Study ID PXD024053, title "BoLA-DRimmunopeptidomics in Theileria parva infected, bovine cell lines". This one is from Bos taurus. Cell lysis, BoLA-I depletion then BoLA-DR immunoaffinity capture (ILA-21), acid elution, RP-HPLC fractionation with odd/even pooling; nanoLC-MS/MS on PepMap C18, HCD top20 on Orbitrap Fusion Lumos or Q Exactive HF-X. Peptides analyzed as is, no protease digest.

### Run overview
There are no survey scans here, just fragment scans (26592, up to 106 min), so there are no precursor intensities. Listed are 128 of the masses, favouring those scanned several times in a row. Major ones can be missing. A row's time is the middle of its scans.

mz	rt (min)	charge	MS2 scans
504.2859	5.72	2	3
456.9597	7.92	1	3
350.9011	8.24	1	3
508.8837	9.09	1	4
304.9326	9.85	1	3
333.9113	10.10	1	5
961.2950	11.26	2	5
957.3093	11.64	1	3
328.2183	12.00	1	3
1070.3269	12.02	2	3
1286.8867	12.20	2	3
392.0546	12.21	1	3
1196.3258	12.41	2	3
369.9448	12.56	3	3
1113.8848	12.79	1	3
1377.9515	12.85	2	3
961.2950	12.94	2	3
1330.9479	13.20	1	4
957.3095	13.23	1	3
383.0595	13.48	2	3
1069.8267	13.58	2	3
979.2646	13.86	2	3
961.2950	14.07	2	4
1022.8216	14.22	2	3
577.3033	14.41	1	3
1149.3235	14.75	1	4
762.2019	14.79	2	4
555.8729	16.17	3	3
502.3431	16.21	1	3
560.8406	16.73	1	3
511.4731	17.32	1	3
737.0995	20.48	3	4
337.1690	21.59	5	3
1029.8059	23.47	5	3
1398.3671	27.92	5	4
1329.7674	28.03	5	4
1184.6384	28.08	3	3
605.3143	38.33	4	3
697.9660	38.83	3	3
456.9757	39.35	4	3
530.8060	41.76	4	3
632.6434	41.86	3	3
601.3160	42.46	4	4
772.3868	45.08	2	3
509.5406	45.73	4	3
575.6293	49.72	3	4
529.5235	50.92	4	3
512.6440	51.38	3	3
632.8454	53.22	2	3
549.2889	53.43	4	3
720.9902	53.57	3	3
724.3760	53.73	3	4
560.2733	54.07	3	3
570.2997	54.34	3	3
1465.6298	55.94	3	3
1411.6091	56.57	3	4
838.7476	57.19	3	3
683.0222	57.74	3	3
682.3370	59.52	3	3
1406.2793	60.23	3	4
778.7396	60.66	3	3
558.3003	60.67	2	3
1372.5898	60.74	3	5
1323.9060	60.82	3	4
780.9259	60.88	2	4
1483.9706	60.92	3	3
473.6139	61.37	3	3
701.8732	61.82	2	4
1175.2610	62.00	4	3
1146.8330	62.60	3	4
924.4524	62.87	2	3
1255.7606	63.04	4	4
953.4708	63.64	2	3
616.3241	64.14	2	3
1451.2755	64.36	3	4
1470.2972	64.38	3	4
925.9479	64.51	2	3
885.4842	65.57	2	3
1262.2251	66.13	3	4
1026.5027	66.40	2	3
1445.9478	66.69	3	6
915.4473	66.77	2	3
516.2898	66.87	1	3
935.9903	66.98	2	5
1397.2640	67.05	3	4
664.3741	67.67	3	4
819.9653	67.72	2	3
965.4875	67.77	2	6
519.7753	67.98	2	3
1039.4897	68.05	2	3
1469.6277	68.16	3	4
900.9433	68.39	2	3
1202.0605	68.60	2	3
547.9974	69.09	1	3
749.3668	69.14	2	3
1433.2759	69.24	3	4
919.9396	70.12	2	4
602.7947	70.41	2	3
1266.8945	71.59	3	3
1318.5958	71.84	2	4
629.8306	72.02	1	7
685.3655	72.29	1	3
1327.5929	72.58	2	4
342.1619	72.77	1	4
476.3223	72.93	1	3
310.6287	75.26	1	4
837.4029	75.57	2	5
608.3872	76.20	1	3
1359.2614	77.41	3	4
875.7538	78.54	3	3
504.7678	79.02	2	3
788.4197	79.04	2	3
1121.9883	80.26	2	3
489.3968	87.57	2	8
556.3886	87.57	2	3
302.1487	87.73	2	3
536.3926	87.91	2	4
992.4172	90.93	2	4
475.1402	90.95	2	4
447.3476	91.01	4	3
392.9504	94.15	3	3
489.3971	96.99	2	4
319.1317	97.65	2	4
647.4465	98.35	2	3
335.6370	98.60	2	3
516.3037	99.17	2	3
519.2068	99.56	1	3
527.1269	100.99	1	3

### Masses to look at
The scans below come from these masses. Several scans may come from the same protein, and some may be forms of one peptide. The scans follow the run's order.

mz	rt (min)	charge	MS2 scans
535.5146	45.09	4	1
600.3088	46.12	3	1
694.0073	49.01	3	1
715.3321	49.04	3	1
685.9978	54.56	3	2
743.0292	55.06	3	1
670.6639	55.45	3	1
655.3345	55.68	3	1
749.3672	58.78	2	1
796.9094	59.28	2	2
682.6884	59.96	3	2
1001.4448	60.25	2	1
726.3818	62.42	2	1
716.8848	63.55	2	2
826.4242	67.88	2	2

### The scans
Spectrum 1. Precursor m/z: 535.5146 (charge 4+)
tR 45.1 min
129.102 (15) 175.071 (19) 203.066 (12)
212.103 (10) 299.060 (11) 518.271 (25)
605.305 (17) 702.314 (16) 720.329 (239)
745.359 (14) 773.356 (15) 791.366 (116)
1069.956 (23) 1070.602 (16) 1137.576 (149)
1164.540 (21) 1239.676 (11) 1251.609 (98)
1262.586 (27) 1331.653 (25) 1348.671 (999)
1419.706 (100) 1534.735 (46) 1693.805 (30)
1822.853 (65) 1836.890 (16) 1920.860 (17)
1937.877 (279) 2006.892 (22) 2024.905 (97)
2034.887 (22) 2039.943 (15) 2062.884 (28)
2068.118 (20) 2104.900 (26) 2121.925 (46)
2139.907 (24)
Top candidate: VRFDSDAPNPREEPRAPW, fairly high
Source protein: a variant or close relative of MHC class I antigen (A0A7S6SPV5)
Annotation:
y9	1137.58
y10	1251.61
y11	1348.67
y12	1419.71
y13	1534.74
b4	518.27
b5	605.31
b6	720.33
b7	791.37
y11-NH3	1331.65
b6-H2O	702.31
b7-H2O	773.36
internal PN	212.10
Apparently also in the isolation window: DSDEERMITHFERSKME [z=4] - b2 203.07, y9 1164.54, y13 1693.81, y14 1822.85, y15 1937.88, y16 2024.91

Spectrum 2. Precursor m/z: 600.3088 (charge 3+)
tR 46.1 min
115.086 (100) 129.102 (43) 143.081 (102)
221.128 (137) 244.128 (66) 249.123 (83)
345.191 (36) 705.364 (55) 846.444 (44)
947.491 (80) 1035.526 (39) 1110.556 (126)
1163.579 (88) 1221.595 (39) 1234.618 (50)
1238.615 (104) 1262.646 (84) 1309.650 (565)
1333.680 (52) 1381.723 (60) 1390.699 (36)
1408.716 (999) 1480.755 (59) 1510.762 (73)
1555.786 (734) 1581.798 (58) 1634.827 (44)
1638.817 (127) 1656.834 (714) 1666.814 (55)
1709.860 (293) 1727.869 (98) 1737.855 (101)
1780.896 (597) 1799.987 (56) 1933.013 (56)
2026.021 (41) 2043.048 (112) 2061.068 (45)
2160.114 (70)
Top candidate: AATFVAQYTKQKWEAG, high
Source protein: a variant or close relative of MHC class I antigen (A0A7S6SPV5)
Annotation:
y7	846.44
y8	947.49
y9	1110.56
y10	1238.62
y11	1309.65
y12	1408.72
y13	1555.79
y14	1656.83
y15	1727.87
b2	143.08
b3	244.13
y10-NH3	1221.60
y12-H2O	1390.70
y14-H2O	1638.82
y15-H2O	1709.86
b14-H2O	1634.83
a2	115.09
internal TF-CO	221.13
internal TF	249.12

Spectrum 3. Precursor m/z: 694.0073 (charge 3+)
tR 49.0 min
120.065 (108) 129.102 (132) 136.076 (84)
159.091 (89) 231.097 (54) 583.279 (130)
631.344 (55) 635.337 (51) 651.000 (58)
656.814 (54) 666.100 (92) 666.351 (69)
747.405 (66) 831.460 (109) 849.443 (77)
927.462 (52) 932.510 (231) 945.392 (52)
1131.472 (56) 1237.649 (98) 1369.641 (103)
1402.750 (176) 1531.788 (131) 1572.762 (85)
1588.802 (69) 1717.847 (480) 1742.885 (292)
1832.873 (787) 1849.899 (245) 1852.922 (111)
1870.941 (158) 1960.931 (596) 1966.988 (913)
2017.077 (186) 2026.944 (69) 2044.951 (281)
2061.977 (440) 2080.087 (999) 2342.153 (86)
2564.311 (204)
Top candidate: YPKEISLTWQREGEDQT, high
Source protein: a variant or close relative of MHC class I antigen (A0A7S6SPV5)
Annotation:
y1	120.07
b5	631.34
b7	831.46
b8	932.51
b11	1402.75
b12	1531.79
b13	1588.80
b14	1717.85
b15	1832.87
b16	1960.93
y2-NH3	231.10
y8-NH3	945.39
y9-NH3	1131.47
imm(Y)	136.08
imm(W)	159.09

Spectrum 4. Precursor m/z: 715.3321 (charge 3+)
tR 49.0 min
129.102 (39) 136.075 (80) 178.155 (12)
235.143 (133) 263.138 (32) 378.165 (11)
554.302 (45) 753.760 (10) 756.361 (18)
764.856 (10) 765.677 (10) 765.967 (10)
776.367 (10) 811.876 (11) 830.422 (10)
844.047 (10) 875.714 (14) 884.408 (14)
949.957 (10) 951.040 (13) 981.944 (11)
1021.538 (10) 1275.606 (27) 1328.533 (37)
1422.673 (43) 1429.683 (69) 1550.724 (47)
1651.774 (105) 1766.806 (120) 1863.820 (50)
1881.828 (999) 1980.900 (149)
Top candidate: YVDDTQFTRFDSDAPNPR, high
Source protein: a variant or close relative of MHC class I antigen (A0A7S6SPV5)
Annotation:
y5	554.30
y7	756.36
y11	1275.61
y12	1422.67
y13	1550.72
y14	1651.77
y15	1766.81
y16	1881.83
y17	1980.90
b2	263.14
b3	378.17
y16-H2O	1863.82
y17-H2O++	981.94
a2	235.14
imm(Y)	136.08

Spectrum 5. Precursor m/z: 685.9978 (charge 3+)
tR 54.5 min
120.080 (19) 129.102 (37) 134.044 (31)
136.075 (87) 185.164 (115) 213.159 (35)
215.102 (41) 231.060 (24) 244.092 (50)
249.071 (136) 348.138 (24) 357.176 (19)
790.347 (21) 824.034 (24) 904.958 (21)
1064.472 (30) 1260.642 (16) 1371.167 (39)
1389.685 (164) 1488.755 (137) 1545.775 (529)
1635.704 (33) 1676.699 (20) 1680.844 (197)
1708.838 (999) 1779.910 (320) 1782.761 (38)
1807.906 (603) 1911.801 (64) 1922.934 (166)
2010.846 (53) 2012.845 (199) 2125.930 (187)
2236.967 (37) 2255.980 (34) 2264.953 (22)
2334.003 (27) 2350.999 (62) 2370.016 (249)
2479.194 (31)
Top candidate: SRPGFGEPRYLEVGYVDD, fairly high
Source protein: a variant or close relative of MHC class I antigen (A0A7S6SPV5)
Annotation:
y1	134.04
y2	249.07
y3	348.14
b11	1260.64
b12	1389.69
b13	1488.76
b14	1545.78
b15	1708.84
b16	1807.91
b17	1922.93
y2-H2O	231.06
a15	1680.84
a16	1779.91
internal VD	215.10
imm(F)	120.08
imm(Y)	136.08

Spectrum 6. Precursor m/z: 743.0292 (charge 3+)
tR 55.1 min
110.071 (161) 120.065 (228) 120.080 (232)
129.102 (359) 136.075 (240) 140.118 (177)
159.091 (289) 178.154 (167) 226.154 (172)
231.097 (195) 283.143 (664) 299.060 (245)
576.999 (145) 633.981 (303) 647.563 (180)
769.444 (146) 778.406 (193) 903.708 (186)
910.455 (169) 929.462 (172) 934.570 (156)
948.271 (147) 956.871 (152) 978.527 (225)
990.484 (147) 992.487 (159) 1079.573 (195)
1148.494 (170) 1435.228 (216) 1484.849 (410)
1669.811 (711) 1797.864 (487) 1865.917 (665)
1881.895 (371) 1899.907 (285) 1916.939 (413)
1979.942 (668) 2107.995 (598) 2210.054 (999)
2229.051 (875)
Against scan 3, the neutral mass is about 147.07 Da heavier. The peaks in common include that scan's y1. Moved by the same mass: scan 3's b5 to 778.41 (b6 here), b7 to 978.53 (b8 here), b8 to 1079.57 (b9 here), b15 to 1979.94 (b16 here), b16 to 2108.00 (b17 here).
Top candidate: FYPKEISLTWQREGEDQT, fairly high
Source protein: a variant or close relative of MHC class I antigen (A0A7S6SPV5)
Annotation:
y1	120.07
y9	1148.49
y15++	910.46
y16	1916.94
b6	778.41
b8	978.53
b9	1079.57
b16	1979.94
b16++	990.48
b17	2108.00
y2-NH3	231.10
y16-NH3	1899.91
a2	283.14
imm(F)	120.08
imm(Y)	136.08
imm(W)	159.09

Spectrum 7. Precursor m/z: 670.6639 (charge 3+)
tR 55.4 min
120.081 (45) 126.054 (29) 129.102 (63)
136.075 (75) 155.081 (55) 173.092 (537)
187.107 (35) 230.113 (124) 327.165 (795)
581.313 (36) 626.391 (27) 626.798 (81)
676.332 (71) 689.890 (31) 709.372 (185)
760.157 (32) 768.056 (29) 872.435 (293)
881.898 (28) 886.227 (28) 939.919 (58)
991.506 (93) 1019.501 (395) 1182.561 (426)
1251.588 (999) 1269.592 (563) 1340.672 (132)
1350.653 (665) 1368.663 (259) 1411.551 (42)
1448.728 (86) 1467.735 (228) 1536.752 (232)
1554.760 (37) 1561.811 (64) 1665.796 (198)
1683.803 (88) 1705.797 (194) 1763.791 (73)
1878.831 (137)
Top candidate: RSHSLQYFYSVVSEPGPG, high
Source protein: a variant or close relative of MHC class I antigen (A0A7S6SPV5)
Annotation:
y2	173.09
y3	230.11
y4	327.17
b5	581.31
b6	709.37
b7	872.44
b8	1019.50
b9	1182.56
b10	1269.59
b11	1368.66
b12	1467.74
b13	1554.76
b14	1683.80
y2-H2O	155.08
b10-H2O	1251.59
b11-H2O	1350.65
b13-H2O	1536.75
b14-H2O	1665.80
a8	991.51
a11	1340.67
internal SV	187.11
imm(F)	120.08
imm(Y)	136.08

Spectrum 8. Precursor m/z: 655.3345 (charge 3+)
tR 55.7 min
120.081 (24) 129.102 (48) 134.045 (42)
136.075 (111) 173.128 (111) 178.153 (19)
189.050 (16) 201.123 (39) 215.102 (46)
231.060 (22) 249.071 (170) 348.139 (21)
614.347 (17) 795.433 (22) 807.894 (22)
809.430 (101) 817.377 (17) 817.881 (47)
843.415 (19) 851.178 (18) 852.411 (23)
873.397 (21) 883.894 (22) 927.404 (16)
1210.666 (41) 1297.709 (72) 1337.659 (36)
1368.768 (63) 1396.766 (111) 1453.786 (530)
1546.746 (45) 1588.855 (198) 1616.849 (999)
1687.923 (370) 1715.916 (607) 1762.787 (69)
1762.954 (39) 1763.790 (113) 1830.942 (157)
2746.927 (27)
Top candidate: SRPGLGEPRFISVGYVDD, fairly high
Source protein: a variant or close relative of MHC class I antigen (A0A7S6SPV5)
Annotation:
y1	134.05
y2	249.07
y3	348.14
b11	1210.67
b13	1396.77
b14	1453.79
b15	1616.85
b16	1715.92
b17	1830.94
y2-H2O	231.06
y16-NH3++	852.41
a13	1368.77
a15	1588.86
a16	1687.92
internal IS-CO	173.13
internal IS	201.12
internal VD	215.10
imm(F)	120.08
imm(Y)	136.08

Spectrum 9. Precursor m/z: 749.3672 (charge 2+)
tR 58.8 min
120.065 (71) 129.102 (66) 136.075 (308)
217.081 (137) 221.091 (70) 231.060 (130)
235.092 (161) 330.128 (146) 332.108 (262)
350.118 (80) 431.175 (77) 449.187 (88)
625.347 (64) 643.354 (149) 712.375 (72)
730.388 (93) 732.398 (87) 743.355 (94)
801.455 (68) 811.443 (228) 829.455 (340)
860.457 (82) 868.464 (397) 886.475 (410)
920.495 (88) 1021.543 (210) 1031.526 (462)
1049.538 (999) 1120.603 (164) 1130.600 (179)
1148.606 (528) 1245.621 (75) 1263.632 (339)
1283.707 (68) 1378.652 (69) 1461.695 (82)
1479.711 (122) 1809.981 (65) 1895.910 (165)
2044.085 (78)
Top candidate: EPRFISVGYVDDT, high
Source protein: a variant or close relative of MHC class I antigen (A0A7S6SPV5)
Annotation:
y1	120.07
y2	235.09
y3	350.12
y4	449.19
b5	643.35
b6	730.39
b7	829.46
b8	886.48
b9	1049.54
b10	1148.61
b11	1263.63
b12	1378.65
y2-H2O	217.08
y3-H2O	332.11
y4-H2O	431.18
b5-H2O	625.35
b6-H2O	712.38
b7-H2O	811.44
b8-H2O	868.46
b9-H2O	1031.53
b10-H2O	1130.60
b11-H2O	1245.62
a7	801.46
a9	1021.54
internal GY	221.09
internal DD	231.06
internal VDD	330.13
imm(Y)	136.08

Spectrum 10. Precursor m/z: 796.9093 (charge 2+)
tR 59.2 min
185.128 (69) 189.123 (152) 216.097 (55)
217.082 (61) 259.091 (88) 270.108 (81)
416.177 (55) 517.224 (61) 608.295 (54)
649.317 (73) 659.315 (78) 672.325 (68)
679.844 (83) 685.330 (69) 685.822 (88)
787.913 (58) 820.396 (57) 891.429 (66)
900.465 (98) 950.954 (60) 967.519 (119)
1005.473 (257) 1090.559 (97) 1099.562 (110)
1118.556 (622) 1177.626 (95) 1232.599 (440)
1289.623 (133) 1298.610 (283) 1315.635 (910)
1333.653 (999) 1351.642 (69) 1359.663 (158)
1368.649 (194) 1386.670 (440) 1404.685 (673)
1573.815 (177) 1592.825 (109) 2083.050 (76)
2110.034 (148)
Top candidate: DTAQTFRANLNTALG, high
Source protein: a variant or close relative of MHC class I antigen (A0A7S6SPV5)
Annotation:
y2	189.12
y11	1177.63
b2	217.08
b4	416.18
b5	517.22
b7	820.40
b8	891.43
b9	1005.47
b10	1118.56
b11	1232.60
b12	1333.65
b13	1404.69
b3-H2O	270.11
b11-NH3++	608.30
b12-H2O	1315.64
b13-H2O	1386.67
a10	1090.56
internal AL	185.13
internal NT	216.10

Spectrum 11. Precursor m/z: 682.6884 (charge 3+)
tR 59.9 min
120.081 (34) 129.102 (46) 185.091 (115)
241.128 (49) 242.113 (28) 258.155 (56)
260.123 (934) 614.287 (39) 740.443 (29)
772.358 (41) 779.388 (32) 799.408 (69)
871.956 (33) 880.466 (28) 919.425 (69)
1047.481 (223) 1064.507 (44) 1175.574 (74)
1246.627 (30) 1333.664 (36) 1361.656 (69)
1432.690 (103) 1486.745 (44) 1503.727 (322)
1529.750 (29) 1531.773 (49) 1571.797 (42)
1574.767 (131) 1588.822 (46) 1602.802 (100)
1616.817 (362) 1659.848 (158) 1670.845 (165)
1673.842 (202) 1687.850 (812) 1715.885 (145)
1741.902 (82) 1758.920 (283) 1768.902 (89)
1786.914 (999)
Top candidate: TRPSGDGTFQKWAALAVPSG, high
Source protein: a variant or close relative of MHC class I antigen (A0A7S6SPV5)
Annotation:
y3	260.12
b2	258.16
b6	614.29
b8	772.36
b9	919.43
b10	1047.48
b11	1175.57
b12	1361.66
b13	1432.69
b14	1503.73
b15	1616.82
b16	1687.85
b17	1786.91
y3-H2O	242.11
b2-NH3	241.13
b17-H2O	1768.90
a12	1333.66
a15	1588.82
a16	1659.85
a17	1758.92
internal PS	185.09
imm(F)	120.08

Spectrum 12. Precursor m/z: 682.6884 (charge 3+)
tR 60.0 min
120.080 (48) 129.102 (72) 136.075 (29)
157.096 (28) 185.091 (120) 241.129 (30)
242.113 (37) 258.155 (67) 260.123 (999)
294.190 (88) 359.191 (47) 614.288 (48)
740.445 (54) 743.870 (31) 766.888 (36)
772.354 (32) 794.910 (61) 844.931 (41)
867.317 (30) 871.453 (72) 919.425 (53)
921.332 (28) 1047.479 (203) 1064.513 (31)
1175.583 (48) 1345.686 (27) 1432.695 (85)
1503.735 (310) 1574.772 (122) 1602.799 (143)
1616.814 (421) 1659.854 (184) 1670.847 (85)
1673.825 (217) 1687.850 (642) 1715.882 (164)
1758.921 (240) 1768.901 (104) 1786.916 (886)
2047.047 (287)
Same precursor as scan 11 and at about the same time. Shared peaks include scan 11's b10, b11, b13, b14, b15, b16, b17 and y3.
Top candidate: TRPSGDGTFQKWAALAVPSG, high
Source protein: a variant or close relative of MHC class I antigen (A0A7S6SPV5)
Annotation:
y3	260.12
y4	359.19
b2	258.16
b6	614.29
b8	772.35
b9	919.43
b10	1047.48
b11	1175.58
b13	1432.70
b14	1503.74
b15	1616.81
b16	1687.85
b17	1786.92
y3-H2O	242.11
y17-H2O	1673.83
b2-NH3	241.13
b17-H2O	1768.90
a16	1659.85
a17	1758.92
internal PS-CO	157.10
internal PS	185.09
imm(F)	120.08

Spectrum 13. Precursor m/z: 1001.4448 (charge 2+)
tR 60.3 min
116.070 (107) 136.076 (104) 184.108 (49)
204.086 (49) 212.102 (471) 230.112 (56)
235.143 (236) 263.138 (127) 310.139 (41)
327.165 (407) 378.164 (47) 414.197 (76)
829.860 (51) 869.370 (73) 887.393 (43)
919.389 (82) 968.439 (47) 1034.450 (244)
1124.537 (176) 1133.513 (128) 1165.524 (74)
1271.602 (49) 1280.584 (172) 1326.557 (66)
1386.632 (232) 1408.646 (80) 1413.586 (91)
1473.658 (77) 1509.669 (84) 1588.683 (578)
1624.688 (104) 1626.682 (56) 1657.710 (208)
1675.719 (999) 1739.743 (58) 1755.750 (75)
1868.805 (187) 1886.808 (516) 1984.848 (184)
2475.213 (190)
Top candidate: YVDDTQFVRFDSDSPNP, high
Source protein: a variant or close relative of MHC class I antigen (A0A7S6SPV5)
Annotation:
y1	116.07
y2	230.11
y3	327.17
y4	414.20
y9	1034.45
y10	1133.51
y11	1280.58
y12	1408.65
y15	1739.74
b2	263.14
b3	378.16
b7	869.37
b8	968.44
b9	1124.54
b10	1271.60
b11	1386.63
b12	1473.66
b13	1588.68
b14	1675.72
b16	1886.81
y2-H2O	212.10
y3-NH3	310.14
b14-H2O	1657.71
b15-NH3	1755.75
b16-H2O	1868.81
a2	235.14
imm(Y)	136.08

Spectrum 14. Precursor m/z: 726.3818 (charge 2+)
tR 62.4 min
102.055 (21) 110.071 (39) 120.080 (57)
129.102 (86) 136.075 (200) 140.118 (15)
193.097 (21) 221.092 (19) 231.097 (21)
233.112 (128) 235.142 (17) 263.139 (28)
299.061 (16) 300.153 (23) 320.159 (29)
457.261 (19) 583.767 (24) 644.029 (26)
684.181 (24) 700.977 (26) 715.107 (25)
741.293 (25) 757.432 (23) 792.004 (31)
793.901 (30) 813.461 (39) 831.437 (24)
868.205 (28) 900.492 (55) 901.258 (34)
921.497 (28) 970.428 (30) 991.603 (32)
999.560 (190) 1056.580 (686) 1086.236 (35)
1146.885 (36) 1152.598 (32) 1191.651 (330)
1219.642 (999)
Top candidate: LGEPRFISVGYVD, high
Source protein: a variant or close relative of MHC class I antigen (A0A7S6SPV5)
Annotation:
y2	233.11
y10	1152.60
b3	300.15
b7	813.46
b8	900.49
b9	999.56
b10	1056.58
b11	1219.64
a11	1191.65
internal GY-CO	193.10
internal GY	221.09
internal YV-CO	235.14
internal YV	263.14
internal VGY	320.16
imm(E)	102.06
imm(F)	120.08
imm(Y)	136.08

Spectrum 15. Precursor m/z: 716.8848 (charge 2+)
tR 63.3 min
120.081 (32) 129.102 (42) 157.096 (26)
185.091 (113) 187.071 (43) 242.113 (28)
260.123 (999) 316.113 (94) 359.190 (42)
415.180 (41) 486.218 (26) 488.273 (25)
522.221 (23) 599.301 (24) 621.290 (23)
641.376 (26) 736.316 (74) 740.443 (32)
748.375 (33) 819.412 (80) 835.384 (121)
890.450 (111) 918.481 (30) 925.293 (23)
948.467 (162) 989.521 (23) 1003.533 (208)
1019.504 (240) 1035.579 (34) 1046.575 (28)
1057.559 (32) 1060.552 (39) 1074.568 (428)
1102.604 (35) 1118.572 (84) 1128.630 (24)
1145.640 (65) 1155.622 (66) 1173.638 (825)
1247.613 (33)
Compared with scan 11, the neutral mass is about 613.29 Da lighter. Shared peaks include scan 11's y3. Moved by the same mass: scan 11's b12 to 748.38 (b6 here), b13 to 819.41 (b7 here), b14 to 890.45 (b8 here), b15 to 1003.53 (b9 here), b16 to 1074.57 (b10 here).
Top candidate: GTFQKWAALAVPSG, fairly high
Source protein: a variant or close relative of MHC class I antigen (A0A7S6SPV5)
Annotation:
y3	260.12
y4	359.19
b6	748.38
b7	819.41
b8	890.45
b9	1003.53
b10	1074.57
b11	1173.64
y3-H2O	242.11
b11-H2O	1155.62
a10	1046.58
a11	1145.64
internal PS-CO	157.10
internal PS	185.09
imm(F)	120.08
Apparently also in the isolation window: ADEVALVDVMEDK [z=2] - b2 187.07, b3 316.11, b4 415.18, b5 486.22, y4 522.22, b6 599.30, y5 621.29, y6 736.32, y7 835.38, y8 948.47, y9 1019.50, y10 1118.57, y11 1247.61

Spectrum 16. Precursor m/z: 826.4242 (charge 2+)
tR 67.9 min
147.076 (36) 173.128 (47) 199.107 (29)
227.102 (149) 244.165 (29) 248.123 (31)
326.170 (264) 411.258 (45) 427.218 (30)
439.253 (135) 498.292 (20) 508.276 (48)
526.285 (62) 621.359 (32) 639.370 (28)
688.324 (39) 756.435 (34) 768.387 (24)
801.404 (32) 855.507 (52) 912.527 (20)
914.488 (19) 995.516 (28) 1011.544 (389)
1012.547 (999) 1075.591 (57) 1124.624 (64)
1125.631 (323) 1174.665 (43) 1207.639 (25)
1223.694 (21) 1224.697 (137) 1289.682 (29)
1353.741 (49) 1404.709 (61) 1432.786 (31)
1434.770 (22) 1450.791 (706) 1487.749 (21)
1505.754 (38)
Top candidate: EPRFIIVGYVDDTQ, fairly high
Source protein: a variant or close relative of MHC class I antigen (A0A7S6SPV5)
Annotation:
y1	147.08
y2	248.12
b2	227.10
b6	756.44
b7	855.51
b8	912.53
b9	1075.59
b10	1174.67
b11	1289.68
b12	1404.71
b13	1505.75
b13-H2O	1487.75
a2	199.11
Apparently also in the isolation window: SLPEVLPILNSNEPK [z=2] - y2 244.17, b4 427.22, b5 526.29, b6 639.37, y6 688.32, y7 801.40, y8 914.49, y9 1011.54, y10 1124.62, y11 1223.69

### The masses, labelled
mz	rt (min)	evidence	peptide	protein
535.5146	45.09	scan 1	VRFDSDAPNPREEPRAPW	a variant or close relative of MHC class I antigen (A0A7S6SPV5)
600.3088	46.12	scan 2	AATFVAQYTKQKWEAG	a variant or close relative of MHC class I antigen (A0A7S6SPV5)
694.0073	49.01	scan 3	YPKEISLTWQREGEDQT	a variant or close relative of MHC class I antigen (A0A7S6SPV5)
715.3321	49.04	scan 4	YVDDTQFTRFDSDAPNPR	a variant or close relative of MHC class I antigen (A0A7S6SPV5)
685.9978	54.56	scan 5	SRPGFGEPRYLEVGYVDD	a variant or close relative of MHC class I antigen (A0A7S6SPV5)
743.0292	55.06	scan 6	FYPKEISLTWQREGEDQT	a variant or close relative of MHC class I antigen (A0A7S6SPV5)
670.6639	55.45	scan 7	RSHSLQYFYSVVSEPGPG	a variant or close relative of MHC class I antigen (A0A7S6SPV5)
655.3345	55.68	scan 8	SRPGLGEPRFISVGYVDD	a variant or close relative of MHC class I antigen (A0A7S6SPV5)
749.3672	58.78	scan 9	EPRFISVGYVDDT	a variant or close relative of MHC class I antigen (A0A7S6SPV5)
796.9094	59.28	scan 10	DTAQTFRANLNTALG	a variant or close relative of MHC class I antigen (A0A7S6SPV5)
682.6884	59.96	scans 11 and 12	TRPSGDGTFQKWAALAVPSG	a variant or close relative of MHC class I antigen (A0A7S6SPV5)
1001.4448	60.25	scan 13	YVDDTQFVRFDSDSPNP	a variant or close relative of MHC class I antigen (A0A7S6SPV5)
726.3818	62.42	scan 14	LGEPRFISVGYVD	a variant or close relative of MHC class I antigen (A0A7S6SPV5)
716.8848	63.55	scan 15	GTFQKWAALAVPSG	a variant or close relative of MHC class I antigen (A0A7S6SPV5)
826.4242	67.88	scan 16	EPRFIIVGYVDDTQ	a variant or close relative of MHC class I antigen (A0A7S6SPV5)

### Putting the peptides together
- Scans 1, 2, 3, 4, 5, 6, 7, 8, 9, 10, 11, 12, 13, 14, 15 and 16: 15 peptides of MHC class I antigen (A0A7S6SPV5) or of its close relatives.